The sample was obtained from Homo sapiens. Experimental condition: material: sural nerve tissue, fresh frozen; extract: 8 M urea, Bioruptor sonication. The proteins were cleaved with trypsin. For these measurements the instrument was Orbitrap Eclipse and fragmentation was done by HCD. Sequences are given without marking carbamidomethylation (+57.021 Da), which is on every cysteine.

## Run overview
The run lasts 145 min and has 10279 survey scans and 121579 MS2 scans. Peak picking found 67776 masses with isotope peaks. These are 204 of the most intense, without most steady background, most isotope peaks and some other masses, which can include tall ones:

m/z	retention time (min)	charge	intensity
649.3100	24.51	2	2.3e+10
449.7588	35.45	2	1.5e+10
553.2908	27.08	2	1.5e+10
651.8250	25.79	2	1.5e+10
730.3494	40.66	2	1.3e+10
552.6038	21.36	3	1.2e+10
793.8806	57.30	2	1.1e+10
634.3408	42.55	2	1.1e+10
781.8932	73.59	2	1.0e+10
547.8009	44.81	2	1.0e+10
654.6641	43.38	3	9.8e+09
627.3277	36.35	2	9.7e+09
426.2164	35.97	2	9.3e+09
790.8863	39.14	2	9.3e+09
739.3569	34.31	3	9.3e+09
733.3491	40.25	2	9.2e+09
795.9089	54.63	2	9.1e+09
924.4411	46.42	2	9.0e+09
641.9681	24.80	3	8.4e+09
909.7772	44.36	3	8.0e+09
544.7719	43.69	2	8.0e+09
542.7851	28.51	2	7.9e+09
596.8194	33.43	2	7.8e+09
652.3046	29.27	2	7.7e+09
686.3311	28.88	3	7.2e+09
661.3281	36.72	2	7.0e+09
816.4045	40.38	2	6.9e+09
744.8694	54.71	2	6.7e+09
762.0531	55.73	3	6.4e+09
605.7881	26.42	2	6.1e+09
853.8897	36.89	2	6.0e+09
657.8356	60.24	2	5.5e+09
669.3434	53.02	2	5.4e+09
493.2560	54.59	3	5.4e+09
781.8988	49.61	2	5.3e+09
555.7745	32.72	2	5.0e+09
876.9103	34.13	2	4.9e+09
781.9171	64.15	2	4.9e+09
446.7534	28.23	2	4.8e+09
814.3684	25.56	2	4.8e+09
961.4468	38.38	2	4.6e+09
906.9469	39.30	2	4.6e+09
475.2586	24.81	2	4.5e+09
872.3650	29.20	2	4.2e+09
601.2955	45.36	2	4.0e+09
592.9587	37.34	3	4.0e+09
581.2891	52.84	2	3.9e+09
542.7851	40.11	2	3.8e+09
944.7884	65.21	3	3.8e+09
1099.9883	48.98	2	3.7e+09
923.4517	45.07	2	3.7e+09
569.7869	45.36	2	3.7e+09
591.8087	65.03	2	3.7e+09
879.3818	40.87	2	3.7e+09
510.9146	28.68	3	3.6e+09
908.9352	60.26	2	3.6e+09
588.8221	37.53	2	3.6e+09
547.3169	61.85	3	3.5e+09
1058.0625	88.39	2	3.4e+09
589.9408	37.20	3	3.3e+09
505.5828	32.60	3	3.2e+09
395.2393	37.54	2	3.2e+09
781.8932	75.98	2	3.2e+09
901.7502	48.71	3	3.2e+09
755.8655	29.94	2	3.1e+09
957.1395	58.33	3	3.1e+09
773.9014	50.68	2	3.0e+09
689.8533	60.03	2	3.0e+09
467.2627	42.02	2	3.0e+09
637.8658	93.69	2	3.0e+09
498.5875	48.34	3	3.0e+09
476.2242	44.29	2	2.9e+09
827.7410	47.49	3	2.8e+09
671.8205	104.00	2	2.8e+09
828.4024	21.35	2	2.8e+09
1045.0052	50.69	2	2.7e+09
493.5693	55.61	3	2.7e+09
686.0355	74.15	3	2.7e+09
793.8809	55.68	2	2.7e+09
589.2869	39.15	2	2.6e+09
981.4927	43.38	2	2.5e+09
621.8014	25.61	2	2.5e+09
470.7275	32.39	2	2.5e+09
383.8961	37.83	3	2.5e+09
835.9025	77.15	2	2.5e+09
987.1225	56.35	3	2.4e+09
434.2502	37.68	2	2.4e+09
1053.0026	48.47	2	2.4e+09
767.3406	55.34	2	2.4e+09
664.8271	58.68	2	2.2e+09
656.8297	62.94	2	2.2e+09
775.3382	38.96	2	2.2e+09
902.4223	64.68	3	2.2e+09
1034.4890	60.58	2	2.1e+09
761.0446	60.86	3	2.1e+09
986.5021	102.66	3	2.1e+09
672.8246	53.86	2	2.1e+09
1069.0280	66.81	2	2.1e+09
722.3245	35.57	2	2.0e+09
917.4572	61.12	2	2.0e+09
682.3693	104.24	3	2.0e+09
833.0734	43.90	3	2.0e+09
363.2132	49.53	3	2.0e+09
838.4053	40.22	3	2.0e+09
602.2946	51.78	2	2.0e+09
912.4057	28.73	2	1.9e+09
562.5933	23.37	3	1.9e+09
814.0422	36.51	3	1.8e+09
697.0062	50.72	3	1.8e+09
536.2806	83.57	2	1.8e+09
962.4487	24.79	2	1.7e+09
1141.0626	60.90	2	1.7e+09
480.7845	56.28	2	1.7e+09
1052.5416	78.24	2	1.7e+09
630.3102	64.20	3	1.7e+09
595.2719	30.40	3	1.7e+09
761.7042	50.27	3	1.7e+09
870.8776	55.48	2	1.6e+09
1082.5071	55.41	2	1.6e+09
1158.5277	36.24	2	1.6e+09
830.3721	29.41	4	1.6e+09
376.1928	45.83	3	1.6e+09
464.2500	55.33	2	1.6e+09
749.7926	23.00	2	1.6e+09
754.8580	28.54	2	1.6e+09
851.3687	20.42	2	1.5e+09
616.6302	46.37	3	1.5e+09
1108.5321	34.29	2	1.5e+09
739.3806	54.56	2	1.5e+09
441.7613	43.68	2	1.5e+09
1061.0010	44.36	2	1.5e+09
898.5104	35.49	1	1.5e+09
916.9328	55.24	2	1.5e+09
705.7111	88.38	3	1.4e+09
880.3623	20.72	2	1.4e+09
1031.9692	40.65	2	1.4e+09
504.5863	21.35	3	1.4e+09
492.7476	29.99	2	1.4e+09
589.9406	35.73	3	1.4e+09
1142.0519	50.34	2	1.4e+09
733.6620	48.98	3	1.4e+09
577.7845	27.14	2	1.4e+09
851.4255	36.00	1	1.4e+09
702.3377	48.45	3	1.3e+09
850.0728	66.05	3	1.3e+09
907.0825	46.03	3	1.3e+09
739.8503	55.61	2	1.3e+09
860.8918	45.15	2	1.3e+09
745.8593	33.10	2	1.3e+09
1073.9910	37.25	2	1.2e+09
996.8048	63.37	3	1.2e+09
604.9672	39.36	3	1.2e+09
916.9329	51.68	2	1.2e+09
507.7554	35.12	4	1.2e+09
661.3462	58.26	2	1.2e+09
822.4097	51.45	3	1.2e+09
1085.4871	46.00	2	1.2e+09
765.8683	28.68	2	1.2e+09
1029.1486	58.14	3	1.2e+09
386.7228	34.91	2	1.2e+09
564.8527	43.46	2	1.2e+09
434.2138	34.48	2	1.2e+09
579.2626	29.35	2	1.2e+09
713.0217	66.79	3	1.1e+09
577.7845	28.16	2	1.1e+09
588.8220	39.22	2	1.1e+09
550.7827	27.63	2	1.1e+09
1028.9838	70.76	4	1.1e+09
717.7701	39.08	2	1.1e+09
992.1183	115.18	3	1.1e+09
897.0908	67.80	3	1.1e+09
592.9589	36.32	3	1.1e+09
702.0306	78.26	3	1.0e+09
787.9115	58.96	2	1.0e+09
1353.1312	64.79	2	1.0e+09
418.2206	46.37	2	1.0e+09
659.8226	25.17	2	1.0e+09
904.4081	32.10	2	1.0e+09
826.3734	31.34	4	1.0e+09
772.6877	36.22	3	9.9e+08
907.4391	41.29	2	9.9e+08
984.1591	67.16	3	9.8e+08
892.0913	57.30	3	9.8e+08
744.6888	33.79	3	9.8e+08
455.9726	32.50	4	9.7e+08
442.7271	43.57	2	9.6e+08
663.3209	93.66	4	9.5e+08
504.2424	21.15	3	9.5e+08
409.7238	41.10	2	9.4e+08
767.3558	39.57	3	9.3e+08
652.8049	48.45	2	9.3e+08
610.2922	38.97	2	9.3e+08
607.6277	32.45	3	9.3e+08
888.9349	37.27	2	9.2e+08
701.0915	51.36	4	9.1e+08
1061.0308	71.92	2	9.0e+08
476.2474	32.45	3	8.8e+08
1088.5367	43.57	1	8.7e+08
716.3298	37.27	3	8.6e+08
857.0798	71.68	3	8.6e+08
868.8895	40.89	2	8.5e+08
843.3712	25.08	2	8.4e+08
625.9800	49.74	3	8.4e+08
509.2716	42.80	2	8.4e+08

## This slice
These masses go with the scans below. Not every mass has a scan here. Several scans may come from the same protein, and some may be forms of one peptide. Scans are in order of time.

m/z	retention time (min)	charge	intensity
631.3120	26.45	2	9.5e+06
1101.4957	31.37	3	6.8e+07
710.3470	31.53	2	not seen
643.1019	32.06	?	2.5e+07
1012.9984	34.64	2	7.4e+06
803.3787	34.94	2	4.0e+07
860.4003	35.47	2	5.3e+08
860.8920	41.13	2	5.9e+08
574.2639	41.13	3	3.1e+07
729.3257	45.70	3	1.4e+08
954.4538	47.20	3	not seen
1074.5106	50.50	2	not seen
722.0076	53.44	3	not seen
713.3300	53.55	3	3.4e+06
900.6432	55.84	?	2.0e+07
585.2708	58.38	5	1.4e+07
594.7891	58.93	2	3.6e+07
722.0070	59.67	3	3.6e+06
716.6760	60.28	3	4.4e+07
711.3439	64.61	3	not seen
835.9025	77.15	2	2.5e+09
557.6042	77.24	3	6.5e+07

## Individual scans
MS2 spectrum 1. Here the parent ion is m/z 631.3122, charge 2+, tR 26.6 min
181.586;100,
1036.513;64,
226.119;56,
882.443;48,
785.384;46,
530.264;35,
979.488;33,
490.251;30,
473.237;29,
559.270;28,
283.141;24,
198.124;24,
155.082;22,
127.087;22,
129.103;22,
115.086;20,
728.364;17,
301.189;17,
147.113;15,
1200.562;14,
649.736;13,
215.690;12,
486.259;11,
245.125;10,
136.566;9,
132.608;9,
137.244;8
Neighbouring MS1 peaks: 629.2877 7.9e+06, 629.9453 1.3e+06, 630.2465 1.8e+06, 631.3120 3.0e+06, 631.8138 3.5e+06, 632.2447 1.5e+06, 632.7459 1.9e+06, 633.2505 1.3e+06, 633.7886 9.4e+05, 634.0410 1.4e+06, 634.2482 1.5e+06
Peaks accounted for: 147.11 is y1, 473.24 is y5, 530.26 is y6, 728.36 is y8, 785.38 is y9, 882.44 is y10, 979.49 is y11, 490.25 is y11 2+, 1036.51 is y12, 226.12 is b2, 283.14 is b3, 129.10 is y1-H2O, 198.12 is a2, 127.09 is int GP-CO, 155.08 is int GP
Peptide: PQGPPGPTGPGGDK
Estimated confidence: 99%
Protein: Collagen alpha-1(III) chain (COL3A1, P02461)

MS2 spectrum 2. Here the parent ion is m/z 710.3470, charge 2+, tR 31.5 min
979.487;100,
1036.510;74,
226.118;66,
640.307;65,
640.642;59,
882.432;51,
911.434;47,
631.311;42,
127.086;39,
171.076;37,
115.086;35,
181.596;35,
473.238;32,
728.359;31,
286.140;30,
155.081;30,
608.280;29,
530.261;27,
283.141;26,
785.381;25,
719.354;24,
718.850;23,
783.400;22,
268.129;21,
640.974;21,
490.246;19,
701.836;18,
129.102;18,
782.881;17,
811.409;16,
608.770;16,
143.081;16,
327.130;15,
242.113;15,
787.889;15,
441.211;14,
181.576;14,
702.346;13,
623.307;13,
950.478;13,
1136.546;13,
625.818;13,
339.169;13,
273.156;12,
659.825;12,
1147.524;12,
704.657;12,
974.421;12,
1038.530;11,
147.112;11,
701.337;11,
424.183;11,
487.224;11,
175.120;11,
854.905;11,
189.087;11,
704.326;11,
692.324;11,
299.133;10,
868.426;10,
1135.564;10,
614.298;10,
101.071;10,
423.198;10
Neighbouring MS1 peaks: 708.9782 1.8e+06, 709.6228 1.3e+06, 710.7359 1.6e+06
Compared with scan 1, this peptide measures about 158.07 Da heavier. The peaks in common include scan 1's y5, y6, y8, y9, y10, y11, y11 2+ and y12. Moved by the same mass: scan 1's b3 to 441.21 (b5 here).
Peaks accounted for: 147.11 is y1, 473.24 is y5, 530.26 is y6, 631.31 is y7, 728.36 is y8, 785.38 is y9, 882.43 is y10, 979.49 is y11, 490.25 is y11 2+, 1036.51 is y12, 659.83 is y15 2+, 441.21 is b5, 129.10 is y1-H2O, 423.20 is b5-H2O, 424.18 is b5-NH3, 701.34 is prec-H2O 2+, 701.84 is prec-NH3 2+, 283.14 is int GPQ, 327.13 is int PGGD, 101.07 is immonium Q
Peptide: TGPQGPPGPTGPGGDK
Estimated confidence: 99%
Protein: Collagen alpha-1(III) chain (COL3A1, P02461)

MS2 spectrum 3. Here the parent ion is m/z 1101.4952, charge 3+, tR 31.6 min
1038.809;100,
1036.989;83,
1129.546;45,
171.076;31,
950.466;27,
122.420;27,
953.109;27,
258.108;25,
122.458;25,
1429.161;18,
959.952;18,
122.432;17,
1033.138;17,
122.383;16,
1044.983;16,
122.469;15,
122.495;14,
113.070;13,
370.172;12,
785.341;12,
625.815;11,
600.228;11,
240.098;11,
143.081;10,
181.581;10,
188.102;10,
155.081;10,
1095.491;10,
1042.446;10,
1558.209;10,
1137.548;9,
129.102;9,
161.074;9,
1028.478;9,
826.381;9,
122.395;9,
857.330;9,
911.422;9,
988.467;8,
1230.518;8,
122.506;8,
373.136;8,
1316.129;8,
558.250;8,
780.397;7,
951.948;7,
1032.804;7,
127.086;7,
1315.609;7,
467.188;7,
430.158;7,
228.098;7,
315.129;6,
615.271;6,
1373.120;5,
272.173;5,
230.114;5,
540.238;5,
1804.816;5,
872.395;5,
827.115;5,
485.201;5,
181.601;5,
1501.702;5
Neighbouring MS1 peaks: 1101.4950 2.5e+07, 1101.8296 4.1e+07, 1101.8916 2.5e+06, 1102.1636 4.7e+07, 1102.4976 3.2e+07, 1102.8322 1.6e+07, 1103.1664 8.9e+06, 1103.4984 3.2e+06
Peaks accounted for: 272.17 is y2, 780.40 is y8, 950.47 is y10, 625.82 is y13 2+, 911.42 is y19 2+, 959.95 is y20 2+, 988.47 is y21 2+, 1036.99 is y22 2+, 1129.55 is y24 2+, 1315.61 is y28 2+, 1429.16 is y31 2+, 1038.81 is y34 3+, 1804.82 is y19-NH3, 1028.48 is y22-NH3 2+, 161.07 is a2, 1095.49 is prec-H2O 3+, 228.10 is int P(ox)GG, 240.10 is int P(ox)GS-H2O, 258.11 is int P(ox)GS, 315.13 is int QGE, 373.14 is int P(ox)GSD, 430.16 is int P(ox)GSDG, 485.20 is int P(ox)GSP(ox)GG, 540.24 is int PP(ox)GSQG, 558.25 is int P(ox)GSDGK
Peptide: GMP(ox)GSP(ox)GGP(ox)GSDGKPGPP(ox)GSQGESGRP(ox)GPP(ox)GPSGPR
Estimated confidence: 35%
Protein: Collagen alpha-1(III) chain (COL3A1, P02461), if the peptide is right

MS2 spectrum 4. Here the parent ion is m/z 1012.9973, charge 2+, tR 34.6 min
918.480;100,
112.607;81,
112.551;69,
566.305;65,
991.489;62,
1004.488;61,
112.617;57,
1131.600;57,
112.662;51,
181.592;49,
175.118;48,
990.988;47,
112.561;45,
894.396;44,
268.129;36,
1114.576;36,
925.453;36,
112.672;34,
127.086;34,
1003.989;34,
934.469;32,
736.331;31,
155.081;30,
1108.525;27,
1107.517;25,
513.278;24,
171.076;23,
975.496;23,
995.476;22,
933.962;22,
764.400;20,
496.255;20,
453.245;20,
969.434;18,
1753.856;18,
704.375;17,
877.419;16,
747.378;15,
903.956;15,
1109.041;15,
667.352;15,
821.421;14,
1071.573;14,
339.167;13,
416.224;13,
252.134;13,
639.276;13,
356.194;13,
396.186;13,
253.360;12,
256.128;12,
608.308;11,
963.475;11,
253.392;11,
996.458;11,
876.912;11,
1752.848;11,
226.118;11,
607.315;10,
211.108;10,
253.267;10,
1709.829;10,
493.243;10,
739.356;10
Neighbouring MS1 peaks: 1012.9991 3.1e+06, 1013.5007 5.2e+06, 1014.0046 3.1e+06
Peaks accounted for: 175.12 is y1, 416.22 is y4, 513.28 is y5, 667.35 is y7, 764.40 is y8, 821.42 is y9, 918.48 is y10, 1131.60 is y12, 566.31 is y12 2+, 155.08 is b2, 252.13 is b3, 493.24 is b6, 894.40 is b10, 1107.52 is b12, 877.42 is b20 2+, 496.26 is y5-NH3, 747.38 is y8-NH3, 1114.58 is y12-NH3, 127.09 is a2, 1003.99 is prec-H2O 2+, 1004.49 is prec-NH3 2+, 339.17 is int PPGS, 396.19 is int PGPSG, 1108.53 is b12 isotope
Peptide: PGPPGSQGESGRPGPPGPSGPR
Estimated confidence: 99%
Protein: Collagen alpha-1(III) chain (COL3A1, P02461)

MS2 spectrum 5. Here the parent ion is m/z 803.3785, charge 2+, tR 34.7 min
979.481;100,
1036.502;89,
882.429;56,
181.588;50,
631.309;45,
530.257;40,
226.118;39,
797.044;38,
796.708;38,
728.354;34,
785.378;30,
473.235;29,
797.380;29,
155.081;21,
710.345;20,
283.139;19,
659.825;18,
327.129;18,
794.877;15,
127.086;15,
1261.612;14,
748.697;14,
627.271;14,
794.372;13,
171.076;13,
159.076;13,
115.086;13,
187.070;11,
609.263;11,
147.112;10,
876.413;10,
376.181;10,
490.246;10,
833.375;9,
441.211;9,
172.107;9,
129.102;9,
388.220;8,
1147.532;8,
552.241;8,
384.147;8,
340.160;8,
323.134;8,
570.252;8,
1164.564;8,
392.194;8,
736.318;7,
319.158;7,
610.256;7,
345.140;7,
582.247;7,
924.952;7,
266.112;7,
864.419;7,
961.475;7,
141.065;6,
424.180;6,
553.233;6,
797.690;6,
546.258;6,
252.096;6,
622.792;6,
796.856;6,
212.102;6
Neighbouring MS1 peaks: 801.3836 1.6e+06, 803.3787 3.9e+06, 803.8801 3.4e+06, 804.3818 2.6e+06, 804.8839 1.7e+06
Against scan 2, the neutral mass is about 186.06 Da heavier. The peaks in common include scan 2's y7, y8, y9, y10, y11, y11 2+, y12 and y15 2+. Shifted by that mass: scan 2's b5 to 627.27 (b7 here).
Peaks accounted for: 147.11 is y1, 319.16 is y3, 376.18 is y4, 473.24 is y5, 530.26 is y6, 631.31 is y7, 728.35 is y8, 785.38 is y9, 882.43 is y10, 979.48 is y11, 490.25 is y11 2+, 1036.50 is y12, 1164.56 is y13, 1261.61 is y14, 659.83 is y15 2+, 710.35 is y16 2+, 187.07 is b2, 345.14 is b4, 570.25 is b6, 627.27 is b7, 129.10 is y1-H2O, 864.42 is y10-H2O, 961.48 is y11-H2O, 1147.53 is y13-NH3, 622.79 is y14-NH3 2+, 327.13 is b4-H2O, 424.18 is b5-H2O, 552.24 is b6-H2O, 609.26 is b7-H2O, 159.08 is a2, 794.37 is prec-H2O 2+, 127.09 is int GP-CO, 155.08 is int GP, 212.10 is int GPG, 226.12 is int PQ, 283.14 is int GPQ, 340.16 is int GPQG, 794.88 is prec-H2O 2+ isotope
Peptide: GETGPQGPPGPTGPGGDK
Estimated confidence: 99%
Protein: Collagen alpha-1(III) chain (COL3A1, P02461)

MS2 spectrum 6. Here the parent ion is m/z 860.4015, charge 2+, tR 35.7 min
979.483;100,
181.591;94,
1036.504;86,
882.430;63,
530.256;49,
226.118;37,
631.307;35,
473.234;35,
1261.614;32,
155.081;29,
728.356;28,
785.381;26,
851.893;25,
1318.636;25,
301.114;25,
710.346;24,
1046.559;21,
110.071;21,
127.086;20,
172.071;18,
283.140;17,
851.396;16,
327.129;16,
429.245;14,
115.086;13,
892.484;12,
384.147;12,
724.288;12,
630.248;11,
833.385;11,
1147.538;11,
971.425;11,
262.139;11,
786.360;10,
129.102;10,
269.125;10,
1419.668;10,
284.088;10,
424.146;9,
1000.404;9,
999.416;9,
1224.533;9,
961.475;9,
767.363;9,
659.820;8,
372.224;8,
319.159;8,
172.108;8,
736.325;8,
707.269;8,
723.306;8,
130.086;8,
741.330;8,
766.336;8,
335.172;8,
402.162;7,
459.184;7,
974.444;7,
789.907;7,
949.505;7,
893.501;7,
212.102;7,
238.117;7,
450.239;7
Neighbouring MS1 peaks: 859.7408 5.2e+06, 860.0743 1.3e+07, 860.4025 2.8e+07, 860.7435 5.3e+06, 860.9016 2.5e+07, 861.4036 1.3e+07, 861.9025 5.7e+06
Relative to scan 5, the neutral mass is about 114.05 Da heavier. The peaks in common include scan 5's y8, y9, y10, y11, y12, y14, y15 2+ and y16 2+. Shifted by that mass: that scan's b2 to 301.11 (b3 here), b4 to 459.18 (b5 here).
Peaks accounted for: 262.14 is y2, 319.16 is y3, 473.23 is y5, 530.26 is y6, 631.31 is y7, 728.36 is y8, 785.38 is y9, 882.43 is y10, 979.48 is y11, 1036.50 is y12, 1261.61 is y14, 1318.64 is y15, 659.82 is y15 2+, 710.35 is y16 2+, 172.07 is b2, 301.11 is b3, 402.16 is b4, 459.18 is b5, 129.10 is y1-H2O, 130.09 is y1-NH3, 767.36 is y9-H2O, 961.48 is y11-H2O, 1147.54 is y13-NH3, 284.09 is b3-NH3, 384.15 is b4-H2O, 723.31 is b8-H2O, 724.29 is b8-NH3, 851.40 is prec-H2O 2+, 851.89 is prec-NH3 2+, 127.09 is int GP-CO, 155.08 is int GP, 212.10 is int GPG, 226.12 is int PQ, 269.13 is int GPGG, 283.14 is int GPQ, 327.13 is int PGGD
Peptide: NGETGPQGPPGPTGPGGDK
Estimated confidence: 99%
Protein: Collagen alpha-1(III) chain (COL3A1, P02461)

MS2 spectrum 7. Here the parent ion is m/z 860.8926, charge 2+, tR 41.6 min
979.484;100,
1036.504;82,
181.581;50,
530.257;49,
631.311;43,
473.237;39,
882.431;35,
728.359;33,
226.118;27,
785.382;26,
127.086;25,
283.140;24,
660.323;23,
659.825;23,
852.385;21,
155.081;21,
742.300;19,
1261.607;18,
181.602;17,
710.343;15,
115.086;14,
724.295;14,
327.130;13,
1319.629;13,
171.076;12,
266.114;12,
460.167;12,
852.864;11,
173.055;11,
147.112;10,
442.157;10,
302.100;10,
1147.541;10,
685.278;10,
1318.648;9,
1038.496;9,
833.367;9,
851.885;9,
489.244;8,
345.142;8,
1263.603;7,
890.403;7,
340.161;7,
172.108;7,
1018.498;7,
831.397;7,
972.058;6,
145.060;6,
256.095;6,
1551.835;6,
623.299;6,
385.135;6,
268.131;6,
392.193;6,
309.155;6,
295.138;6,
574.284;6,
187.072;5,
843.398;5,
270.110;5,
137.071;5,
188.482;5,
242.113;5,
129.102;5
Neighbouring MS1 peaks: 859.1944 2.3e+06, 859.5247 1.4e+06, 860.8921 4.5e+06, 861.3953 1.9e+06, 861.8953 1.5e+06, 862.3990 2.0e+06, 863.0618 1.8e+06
Compared with scan 6, this peptide measures about 0.98 Da heavier. Recurring here: scan 6's y9, y10, y11, y12, y14, y15, y15 2+ and y16 2+. Shifted by that mass: scan 6's b2 to 173.06, b3 to 302.10, b5 to 460.17.
Peaks accounted for: 147.11 is y1, 473.24 is y5, 530.26 is y6, 631.31 is y7, 728.36 is y8, 785.38 is y9, 882.43 is y10, 979.48 is y11, 1036.50 is y12, 1261.61 is y14, 1318.65 is y15, 659.83 is y15 2+, 710.34 is y16 2+, 173.06 is b2, 302.10 is b3, 460.17 is b5, 685.28 is b7, 742.30 is b8, 129.10 is y1-H2O, 1018.50 is y12-H2O, 1147.54 is y13-NH3, 574.28 is y13-NH3 2+, 385.14 is b4-H2O, 442.16 is b5-H2O, 724.30 is b8-H2O, 145.06 is a2, 851.89 is prec-H2O 2+, 852.39 is prec-NH3 2+, 127.09 is int GP-CO, 155.08 is int GP, 187.07 is int GE, 226.12 is int PQ, 283.14 is int GPQ, 309.16 is int GPPG, 327.13 is int PGGD, 340.16 is int GPQG, 345.14 is int GETG, 660.32 is y15 2+ isotope
Peptide: N(deam)GETGPQGPPGPTGPGGDK
Estimated confidence: 99%
Protein: Collagen alpha-1(III) chain (COL3A1, P02461)

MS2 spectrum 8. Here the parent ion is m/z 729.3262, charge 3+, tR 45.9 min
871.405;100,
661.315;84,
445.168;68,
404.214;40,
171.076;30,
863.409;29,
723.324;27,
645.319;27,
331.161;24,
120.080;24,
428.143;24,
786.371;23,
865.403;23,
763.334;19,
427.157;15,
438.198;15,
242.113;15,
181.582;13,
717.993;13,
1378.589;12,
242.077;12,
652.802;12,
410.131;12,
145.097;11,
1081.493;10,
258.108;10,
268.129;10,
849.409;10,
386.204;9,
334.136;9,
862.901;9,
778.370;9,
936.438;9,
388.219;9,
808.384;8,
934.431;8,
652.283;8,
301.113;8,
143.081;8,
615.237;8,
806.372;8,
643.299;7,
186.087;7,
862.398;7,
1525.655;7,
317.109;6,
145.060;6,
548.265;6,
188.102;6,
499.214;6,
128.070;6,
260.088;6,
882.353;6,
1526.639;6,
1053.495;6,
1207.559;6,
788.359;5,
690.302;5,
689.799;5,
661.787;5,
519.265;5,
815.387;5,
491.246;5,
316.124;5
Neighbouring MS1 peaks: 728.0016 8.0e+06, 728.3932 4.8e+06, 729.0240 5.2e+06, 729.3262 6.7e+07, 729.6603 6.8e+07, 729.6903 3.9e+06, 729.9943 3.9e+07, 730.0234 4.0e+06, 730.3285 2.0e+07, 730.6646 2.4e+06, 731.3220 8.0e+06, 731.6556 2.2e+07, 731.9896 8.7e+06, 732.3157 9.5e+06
Peaks accounted for: no assignments
Peptide: no confident match

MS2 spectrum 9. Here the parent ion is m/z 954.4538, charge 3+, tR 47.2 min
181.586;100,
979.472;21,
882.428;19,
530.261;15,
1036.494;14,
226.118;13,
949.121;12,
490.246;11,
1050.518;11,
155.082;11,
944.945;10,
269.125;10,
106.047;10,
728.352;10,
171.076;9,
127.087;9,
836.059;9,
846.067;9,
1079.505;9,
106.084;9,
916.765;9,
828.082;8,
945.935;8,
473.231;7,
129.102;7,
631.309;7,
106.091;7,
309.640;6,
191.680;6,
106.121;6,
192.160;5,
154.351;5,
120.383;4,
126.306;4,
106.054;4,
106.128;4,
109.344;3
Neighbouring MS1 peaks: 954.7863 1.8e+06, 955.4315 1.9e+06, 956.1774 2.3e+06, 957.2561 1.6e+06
Compared with scan 7, this peptide measures about 1140.57 Da heavier. Recurring here: that scan's y5, y6, y7, y8, y10, y11 and y12.
Peaks accounted for: 473.23 is y5, 530.26 is y6, 631.31 is y7, 728.35 is y8, 882.43 is y10, 979.47 is y11, 490.25 is y11 2+, 1036.49 is y12, 1050.52 is y23 2+, 269.13 is b4, 129.10 is y1-H2O, 944.95 is y21-NH3 2+
Peptide: GGPGGPGPQGPPGKN(deam)GETGPQGPPGPTGPGGDK
Estimated confidence: 80%
Protein: Collagen alpha-1(III) chain (COL3A1, P02461), if the peptide is right

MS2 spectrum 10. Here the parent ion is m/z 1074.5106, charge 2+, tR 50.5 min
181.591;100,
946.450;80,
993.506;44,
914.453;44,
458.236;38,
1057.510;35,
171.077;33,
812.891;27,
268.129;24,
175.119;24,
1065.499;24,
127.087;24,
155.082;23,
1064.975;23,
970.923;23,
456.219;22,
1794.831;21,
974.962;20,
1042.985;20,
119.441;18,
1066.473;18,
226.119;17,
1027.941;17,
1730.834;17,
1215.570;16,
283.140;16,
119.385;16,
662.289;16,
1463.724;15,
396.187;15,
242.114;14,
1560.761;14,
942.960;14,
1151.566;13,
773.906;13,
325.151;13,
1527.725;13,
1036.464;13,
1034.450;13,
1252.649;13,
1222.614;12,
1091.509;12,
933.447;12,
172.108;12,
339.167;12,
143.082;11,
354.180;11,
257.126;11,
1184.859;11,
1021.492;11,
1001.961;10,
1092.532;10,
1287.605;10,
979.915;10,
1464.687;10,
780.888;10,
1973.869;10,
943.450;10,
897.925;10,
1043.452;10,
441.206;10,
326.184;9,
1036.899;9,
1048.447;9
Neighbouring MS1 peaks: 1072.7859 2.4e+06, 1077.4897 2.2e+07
Peaks accounted for: 175.12 is y1, 458.24 is y4, 662.29 is y6, 1057.51 is y10, 1215.57 is y12, 1527.73 is y16, 812.89 is y17 2+, 1794.83 is y19, 897.93 is y19 2+, 946.45 is y20 2+, 974.96 is y21 2+, 257.13 is b4, 354.18 is b5, 933.45 is b12, 1091.51 is b14, 441.21 is y4-NH3, 993.51 is y10-CH4SO, 1222.61 is y13-CH4SO, 1463.72 is y16-CH4SO, 780.89 is y17-CH4SO 2+, 1730.83 is y19-CH4SO, 914.45 is y20-CH4SO 2+, 942.96 is y21-CH4SO 2+, 1001.96 is y22-NH3 2+, 172.11 is a3, 326.18 is a5, 1065.50 is prec-H2O 2+, 226.12 is int AGP, 242.11 is int P(ox)GA, 268.13 is int GPP(ox), 325.15 is int GPP(ox)G, 339.17 is int AGPP(ox)
Peptide: GAAGPP(ox)GPP(ox)GAAGTPGLQGM(ox)PGER
Estimated confidence: 30%
Could also be: GAAGPP(ox)GPP(ox)GAAGTP(ox)GLQGMPGER (5%)
The site of the modification is ambiguous.
Protein: Collagen alpha-1(III) chain (COL3A1, P02461), if the peptide is right

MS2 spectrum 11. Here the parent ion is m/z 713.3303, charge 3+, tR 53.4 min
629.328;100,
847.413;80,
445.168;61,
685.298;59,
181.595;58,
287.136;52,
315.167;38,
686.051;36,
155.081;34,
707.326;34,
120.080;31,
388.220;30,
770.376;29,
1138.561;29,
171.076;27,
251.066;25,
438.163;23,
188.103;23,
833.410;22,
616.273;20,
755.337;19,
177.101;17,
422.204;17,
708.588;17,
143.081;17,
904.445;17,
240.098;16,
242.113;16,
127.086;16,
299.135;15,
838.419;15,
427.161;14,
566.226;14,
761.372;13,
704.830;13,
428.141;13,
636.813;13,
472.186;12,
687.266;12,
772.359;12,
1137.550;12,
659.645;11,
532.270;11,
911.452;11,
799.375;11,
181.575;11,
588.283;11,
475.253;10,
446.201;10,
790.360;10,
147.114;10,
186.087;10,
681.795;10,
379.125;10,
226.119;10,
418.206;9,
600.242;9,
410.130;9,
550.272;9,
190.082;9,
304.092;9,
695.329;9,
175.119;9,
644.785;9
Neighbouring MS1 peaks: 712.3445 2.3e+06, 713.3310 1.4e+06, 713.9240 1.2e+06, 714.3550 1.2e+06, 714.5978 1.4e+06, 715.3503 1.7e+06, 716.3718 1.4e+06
Peaks accounted for: 147.11 is y1, 388.22 is y4, 475.25 is y5, 532.27 is y6, 629.33 is y7, 315.17 is y7 2+, 833.41 is y9, 904.45 is y10, 588.28 is y13 2+, 636.81 is y14 2+, 770.38 is y17 2+, 847.41 is y19 2+, 911.45 is y20 2+, 445.17 is b5, 761.37 is y17-H2O 2+, 790.36 is y18-NH3 2+, 838.42 is y19-H2O 2+, 427.16 is b5-H2O, 428.14 is b5-NH3, 707.33 is prec-H2O 3+, 127.09 is int PG-CO, 143.08 is int P(ox)G-CO, 155.08 is int PG, 171.08 is int P(ox)G, 186.09 is int GQ, 226.12 is int QP, 242.11 is int PGS, 287.14 is int GTAG, 422.20 is int PGPP(ox)G, 120.08 is immonium F
Peptide: GSDGQPGPP(ox)GPP(ox)GTAGFPGSP(ox)GAK
Estimated confidence: 60%
Could also be: GSDGQP(ox)GPPGPP(ox)GTAGFPGSP(ox)GAK (5%)
The site of the modification is ambiguous.
Protein: Collagen alpha-1(III) chain (COL3A1, P02461), if the peptide is right

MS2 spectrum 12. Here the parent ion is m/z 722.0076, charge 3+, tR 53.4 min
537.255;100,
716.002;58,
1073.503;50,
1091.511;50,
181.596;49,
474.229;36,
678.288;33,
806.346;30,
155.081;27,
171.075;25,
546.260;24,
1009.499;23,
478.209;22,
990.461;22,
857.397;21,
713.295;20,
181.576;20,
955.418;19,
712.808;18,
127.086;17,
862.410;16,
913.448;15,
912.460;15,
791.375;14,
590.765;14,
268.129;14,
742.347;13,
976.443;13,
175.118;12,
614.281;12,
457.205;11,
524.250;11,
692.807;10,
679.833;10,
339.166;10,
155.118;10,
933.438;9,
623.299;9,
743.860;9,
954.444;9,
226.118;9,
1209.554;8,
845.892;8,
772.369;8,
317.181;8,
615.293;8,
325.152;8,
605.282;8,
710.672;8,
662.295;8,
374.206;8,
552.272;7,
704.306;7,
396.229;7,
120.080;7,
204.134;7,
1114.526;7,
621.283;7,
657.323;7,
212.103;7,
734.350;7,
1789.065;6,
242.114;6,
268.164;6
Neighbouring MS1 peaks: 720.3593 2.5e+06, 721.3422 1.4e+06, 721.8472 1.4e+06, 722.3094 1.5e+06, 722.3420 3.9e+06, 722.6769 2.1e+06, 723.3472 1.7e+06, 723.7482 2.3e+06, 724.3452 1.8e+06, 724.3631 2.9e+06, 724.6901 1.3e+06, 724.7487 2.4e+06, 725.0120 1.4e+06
Peaks accounted for: 175.12 is y1, 474.23 is y4, 678.29 is y6, 806.35 is y7, 976.44 is y9, 1073.50 is y10, 537.26 is y10 2+, 772.37 is y16 2+, 954.44 is y20 2+, 524.25 is b7, 734.35 is b9, 791.38 is b10, 862.41 is b11, 933.44 is b12, 990.46 is b13, 1091.51 is b14, 457.21 is y4-NH3, 742.35 is y7-CH4SO, 1009.50 is y10-CH4SO, 716.00 is prec-H2O 3+, 127.09 is int GP-CO, 155.08 is int GP, 171.08 is int P(ox)G, 226.12 is int AGP, 242.11 is int P(ox)GA, 268.13 is int GPP(ox), 268.16 is int PGL, 325.15 is int GPP(ox)G, 339.17 is int AGPP(ox)
Peptide: GAAGPP(ox)GPP(ox)GAAGTPGLQGM(ox)P(ox)GER
Estimated confidence: 60%
Could also be: GAAGPPGP(ox)P(ox)GAAGTPGLQGM(ox)P(ox)GER (5%)
The site of the modification is ambiguous.
Protein: Collagen alpha-1(III) chain (COL3A1, P02461), if the peptide is right

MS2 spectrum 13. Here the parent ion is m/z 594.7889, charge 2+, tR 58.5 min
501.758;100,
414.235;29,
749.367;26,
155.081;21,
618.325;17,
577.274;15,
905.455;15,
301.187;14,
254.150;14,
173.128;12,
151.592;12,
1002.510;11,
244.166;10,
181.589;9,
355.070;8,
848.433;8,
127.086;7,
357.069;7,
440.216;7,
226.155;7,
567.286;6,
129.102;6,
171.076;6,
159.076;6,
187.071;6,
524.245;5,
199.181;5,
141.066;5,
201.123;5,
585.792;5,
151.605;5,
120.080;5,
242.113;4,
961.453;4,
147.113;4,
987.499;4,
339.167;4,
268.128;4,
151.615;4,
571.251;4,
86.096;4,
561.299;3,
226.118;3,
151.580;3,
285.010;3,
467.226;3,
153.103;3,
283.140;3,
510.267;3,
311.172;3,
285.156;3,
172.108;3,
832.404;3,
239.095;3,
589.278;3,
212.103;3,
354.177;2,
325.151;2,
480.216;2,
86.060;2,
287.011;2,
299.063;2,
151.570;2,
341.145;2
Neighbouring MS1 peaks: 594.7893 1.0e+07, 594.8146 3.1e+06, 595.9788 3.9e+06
Peaks accounted for: 147.11 is y1, 244.17 is y2, 301.19 is y3, 414.24 is y4, 561.30 is y5, 618.33 is y6, 749.37 is y7, 848.43 is y8, 905.46 is y9, 1002.51 is y10, 501.76 is y10 2+, 187.07 is b2, 341.15 is b4, 440.22 is b5, 571.25 is b6, 129.10 is y1-H2O, 226.16 is y2-H2O, 159.08 is a2, 127.09 is int PG-CO, 155.08 is int PG, 171.08 is int P(ox)G, 254.15 is int PGV, 268.13 is int P(ox)GP, 589.28 is int PGVMGF, 120.08 is immonium F
Peptide: GQ(deam)PGVMGFP(ox)GPK
Estimated confidence: 99%
Protein: Collagen alpha-1(III) chain (COL3A1, P02461) (or a close relative)

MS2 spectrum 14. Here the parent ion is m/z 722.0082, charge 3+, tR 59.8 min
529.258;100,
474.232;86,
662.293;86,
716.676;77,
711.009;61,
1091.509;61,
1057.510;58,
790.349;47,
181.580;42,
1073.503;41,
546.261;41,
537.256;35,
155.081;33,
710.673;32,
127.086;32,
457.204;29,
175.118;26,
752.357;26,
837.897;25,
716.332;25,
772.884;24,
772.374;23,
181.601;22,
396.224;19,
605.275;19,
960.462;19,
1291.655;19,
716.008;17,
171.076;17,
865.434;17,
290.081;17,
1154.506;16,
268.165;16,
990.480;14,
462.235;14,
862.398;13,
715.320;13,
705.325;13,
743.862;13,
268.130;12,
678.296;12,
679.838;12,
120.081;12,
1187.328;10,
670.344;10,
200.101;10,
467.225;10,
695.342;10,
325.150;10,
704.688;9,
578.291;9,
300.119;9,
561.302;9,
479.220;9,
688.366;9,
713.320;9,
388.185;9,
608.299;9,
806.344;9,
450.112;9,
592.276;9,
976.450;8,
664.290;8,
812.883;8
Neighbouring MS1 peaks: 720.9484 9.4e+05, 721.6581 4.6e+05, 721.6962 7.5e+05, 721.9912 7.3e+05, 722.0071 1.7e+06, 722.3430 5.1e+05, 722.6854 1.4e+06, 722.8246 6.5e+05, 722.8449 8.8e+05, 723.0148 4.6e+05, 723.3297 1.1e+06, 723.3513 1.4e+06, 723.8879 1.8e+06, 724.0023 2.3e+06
Peaks accounted for: 175.12 is y1, 474.23 is y4, 605.28 is y5, 662.29 is y6, 790.35 is y7, 960.46 is y9, 1073.50 is y10, 537.26 is y10 2+, 772.37 is y16 2+, 200.10 is b3, 467.23 is b6, 862.40 is b11, 990.48 is b13, 1091.51 is b14, 457.20 is y4-NH3, 716.01 is prec-H2O 3+, 716.33 is prec-NH3 3+, 268.13 is int GPP(ox), 300.12 is int P(ox)GE, 325.15 is int GPP(ox)G
Peptide: GAAGPP(ox)GPP(ox)GAAGTP(ox)GLQGMP(ox)GER
Estimated confidence: 30%
Protein: Collagen alpha-1(III) chain (COL3A1, P02461), if the peptide is right

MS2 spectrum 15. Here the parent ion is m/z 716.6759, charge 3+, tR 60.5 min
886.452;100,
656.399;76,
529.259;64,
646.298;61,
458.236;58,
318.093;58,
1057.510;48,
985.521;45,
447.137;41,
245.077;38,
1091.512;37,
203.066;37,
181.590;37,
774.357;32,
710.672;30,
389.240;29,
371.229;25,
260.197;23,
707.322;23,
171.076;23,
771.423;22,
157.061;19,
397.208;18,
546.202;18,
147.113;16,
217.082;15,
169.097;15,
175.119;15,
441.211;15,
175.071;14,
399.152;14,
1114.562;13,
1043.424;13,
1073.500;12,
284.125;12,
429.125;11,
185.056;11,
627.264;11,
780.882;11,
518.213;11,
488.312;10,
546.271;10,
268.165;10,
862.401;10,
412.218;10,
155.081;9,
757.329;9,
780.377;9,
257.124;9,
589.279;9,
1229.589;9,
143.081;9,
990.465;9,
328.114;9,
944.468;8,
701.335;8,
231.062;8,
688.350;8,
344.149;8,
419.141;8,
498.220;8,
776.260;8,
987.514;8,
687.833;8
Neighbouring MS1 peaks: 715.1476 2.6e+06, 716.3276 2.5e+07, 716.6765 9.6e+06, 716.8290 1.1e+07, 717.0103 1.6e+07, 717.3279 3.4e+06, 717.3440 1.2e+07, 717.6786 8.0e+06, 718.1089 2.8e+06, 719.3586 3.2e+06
Peaks accounted for: 175.12 is y1, 458.24 is y4, 589.28 is y5, 646.30 is y6, 774.36 is y7, 944.47 is y9, 1057.51 is y10, 529.26 is y10 2+, 257.12 is b4, 862.40 is b11, 990.47 is b13, 1091.51 is b14, 441.21 is y4-NH3, 757.33 is y7-NH3, 1073.50 is b14-H2O, 710.67 is prec-H2O 3+, 284.13 is int PGE, 412.22 is int P(ox)GLQ
Peptide: GAAGPP(ox)GPP(ox)GAAGTP(ox)GLQGMPGER
Estimated confidence: 30%
Protein: Collagen alpha-1(III) chain (COL3A1, P02461), if the peptide is right

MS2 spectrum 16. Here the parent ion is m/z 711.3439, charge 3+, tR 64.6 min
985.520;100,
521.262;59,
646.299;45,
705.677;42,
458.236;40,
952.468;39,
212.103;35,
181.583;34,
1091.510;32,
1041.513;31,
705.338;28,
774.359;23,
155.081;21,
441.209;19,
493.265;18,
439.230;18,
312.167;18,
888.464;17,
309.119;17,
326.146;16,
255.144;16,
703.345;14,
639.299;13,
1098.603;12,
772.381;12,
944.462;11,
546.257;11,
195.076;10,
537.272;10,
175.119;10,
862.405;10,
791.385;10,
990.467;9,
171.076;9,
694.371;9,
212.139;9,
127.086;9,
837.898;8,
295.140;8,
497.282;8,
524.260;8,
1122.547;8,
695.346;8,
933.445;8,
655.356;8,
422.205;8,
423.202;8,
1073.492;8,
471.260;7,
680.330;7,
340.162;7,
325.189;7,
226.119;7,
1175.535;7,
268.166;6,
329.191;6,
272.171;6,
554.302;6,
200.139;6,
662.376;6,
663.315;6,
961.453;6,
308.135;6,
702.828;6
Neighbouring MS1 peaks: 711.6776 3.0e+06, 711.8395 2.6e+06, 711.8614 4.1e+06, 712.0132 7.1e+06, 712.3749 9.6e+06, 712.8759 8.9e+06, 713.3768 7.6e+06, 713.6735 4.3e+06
Peaks accounted for: 175.12 is y1, 458.24 is y4, 295.14 is y5 2+, 646.30 is y6, 774.36 is y7, 944.46 is y9, 1041.51 is y10, 521.26 is y10 2+, 862.41 is b11, 933.45 is b12, 990.47 is b13, 1091.51 is b14, 441.21 is y4-NH3, 1073.49 is b14-H2O, 705.34 is prec-H2O 3+, 705.68 is prec-NH3 3+, 226.12 is int AGP, 268.17 is int PGL
Peptide: GAAGPP(ox)GPP(ox)GAAGTPGLQGMPGER
Estimated confidence: 30%
Protein: Collagen alpha-1(III) chain (COL3A1, P02461), if the peptide is right

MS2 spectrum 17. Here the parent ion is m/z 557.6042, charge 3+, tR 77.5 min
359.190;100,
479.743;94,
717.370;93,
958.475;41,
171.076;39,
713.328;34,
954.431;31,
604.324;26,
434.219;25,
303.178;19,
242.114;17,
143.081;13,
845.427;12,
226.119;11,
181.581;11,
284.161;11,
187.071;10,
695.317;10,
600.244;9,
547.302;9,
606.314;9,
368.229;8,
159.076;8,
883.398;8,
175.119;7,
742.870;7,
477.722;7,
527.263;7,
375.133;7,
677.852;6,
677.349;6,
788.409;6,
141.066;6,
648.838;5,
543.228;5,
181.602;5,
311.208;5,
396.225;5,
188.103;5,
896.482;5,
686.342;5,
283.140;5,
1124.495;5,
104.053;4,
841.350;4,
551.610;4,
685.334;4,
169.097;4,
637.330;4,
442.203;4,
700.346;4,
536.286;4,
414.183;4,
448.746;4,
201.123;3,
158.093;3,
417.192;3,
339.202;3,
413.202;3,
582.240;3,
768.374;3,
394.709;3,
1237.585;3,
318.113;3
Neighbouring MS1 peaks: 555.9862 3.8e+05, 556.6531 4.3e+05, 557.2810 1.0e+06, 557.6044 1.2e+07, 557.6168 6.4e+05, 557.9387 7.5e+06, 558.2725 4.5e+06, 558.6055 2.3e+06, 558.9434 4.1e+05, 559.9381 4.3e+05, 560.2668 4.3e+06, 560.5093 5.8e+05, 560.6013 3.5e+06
Peaks accounted for: 175.12 is y1, 303.18 is y3, 434.22 is y4, 547.30 is y5, 604.32 is y6, 717.37 is y7, 359.19 is y7 2+, 788.41 is y8, 394.71 is y8 2+, 845.43 is y9, 958.48 is y10, 479.74 is y10 2+, 536.29 is y11 2+, 648.84 is y14 2+, 677.35 is y15 2+, 742.87 is y16 2+, 187.07 is b2, 318.11 is b3, 375.13 is b4, 543.23 is b6, 600.24 is b7, 713.33 is b8, 883.40 is b10, 954.43 is b11, 1124.50 is b13, 1237.59 is b14, 158.09 is y1-NH3, 417.19 is y4-NH3, 700.35 is y7-NH3, 582.24 is b7-H2O, 695.32 is b8-H2O, 159.08 is a2, 685.33 is a8, 143.08 is int P(ox)G-CO, 169.10 is int PA, 171.08 is int P(ox)G, 226.12 is int GPA, 242.11 is int P(ox)GA, 283.14 is int GPAG, 284.16 is int GIP(ox), 339.20 is int PAGI, 104.05 is immonium M, 677.85 is y15 2+ isotope
Peptide: GEMGPAGIP(ox)GAP(ox)GLMGAR
Estimated confidence: 99%
Protein: Collagen alpha-1(III) chain (COL3A1, P02461)

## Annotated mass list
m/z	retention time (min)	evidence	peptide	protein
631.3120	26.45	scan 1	PQGPPGPTGPGGDK	COL3A1
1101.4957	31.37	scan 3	GMP(ox)GSP(ox)GGP(ox)GSDGKPGPP(ox)GSQGESGRP(ox)GPP(ox)GPSGPR (only a guess)	COL3A1, if the peptide is right
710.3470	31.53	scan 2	TGPQGPPGPTGPGGDK	COL3A1
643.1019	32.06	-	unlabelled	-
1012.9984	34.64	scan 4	PGPPGSQGESGRPGPPGPSGPR	COL3A1
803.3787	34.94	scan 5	GETGPQGPPGPTGPGGDK	COL3A1
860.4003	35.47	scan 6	NGETGPQGPPGPTGPGGDK	COL3A1
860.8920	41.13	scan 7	N(deam)GETGPQGPPGPTGPGGDK	COL3A1
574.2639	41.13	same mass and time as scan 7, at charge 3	N(deam)GETGPQGPPGPTGPGGDK	COL3A1
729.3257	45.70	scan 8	unlabelled	-
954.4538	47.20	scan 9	GGPGGPGPQGPPGKN(deam)GETGPQGPPGPTGPGGDK (uncertain)	COL3A1, if the peptide is right
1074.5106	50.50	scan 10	GAAGPP(ox)GPP(ox)GAAGTPGLQGM(ox)PGER (only a guess)	COL3A1, if the peptide is right
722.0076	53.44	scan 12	GAAGPP(ox)GPP(ox)GAAGTPGLQGM(ox)P(ox)GER (uncertain)	COL3A1, if the peptide is right
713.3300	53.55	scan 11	GSDGQPGPP(ox)GPP(ox)GTAGFPGSP(ox)GAK (uncertain)	COL3A1, if the peptide is right
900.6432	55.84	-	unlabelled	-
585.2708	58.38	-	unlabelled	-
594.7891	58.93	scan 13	GQ(deam)PGVMGFP(ox)GPK	COL3A1 (or a close relative)
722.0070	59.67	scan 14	GAAGPP(ox)GPP(ox)GAAGTP(ox)GLQGMP(ox)GER (only a guess)	COL3A1, if the peptide is right
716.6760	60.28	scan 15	GAAGPP(ox)GPP(ox)GAAGTP(ox)GLQGMPGER (only a guess)	COL3A1, if the peptide is right
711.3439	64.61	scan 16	GAAGPP(ox)GPP(ox)GAAGTPGLQGMPGER (only a guess)	COL3A1, if the peptide is right
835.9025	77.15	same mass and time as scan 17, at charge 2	GEMGPAGIP(ox)GAP(ox)GLMGAR	COL3A1
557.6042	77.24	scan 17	GEMGPAGIP(ox)GAP(ox)GLMGAR	COL3A1

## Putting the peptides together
- Scans 1, 2, 4, 5, 6, 7, 13 and 17: 7 peptides of Collagen alpha-1(III) chain (COL3A1, P02461). These scans cover residues 396-413, 551-584 and 611-629 of its 1466 residues. 1 of the peptides could also come from a close relative. Scans 3, 9, 10, 11, 12, 14, 15 and 16 may belong here too.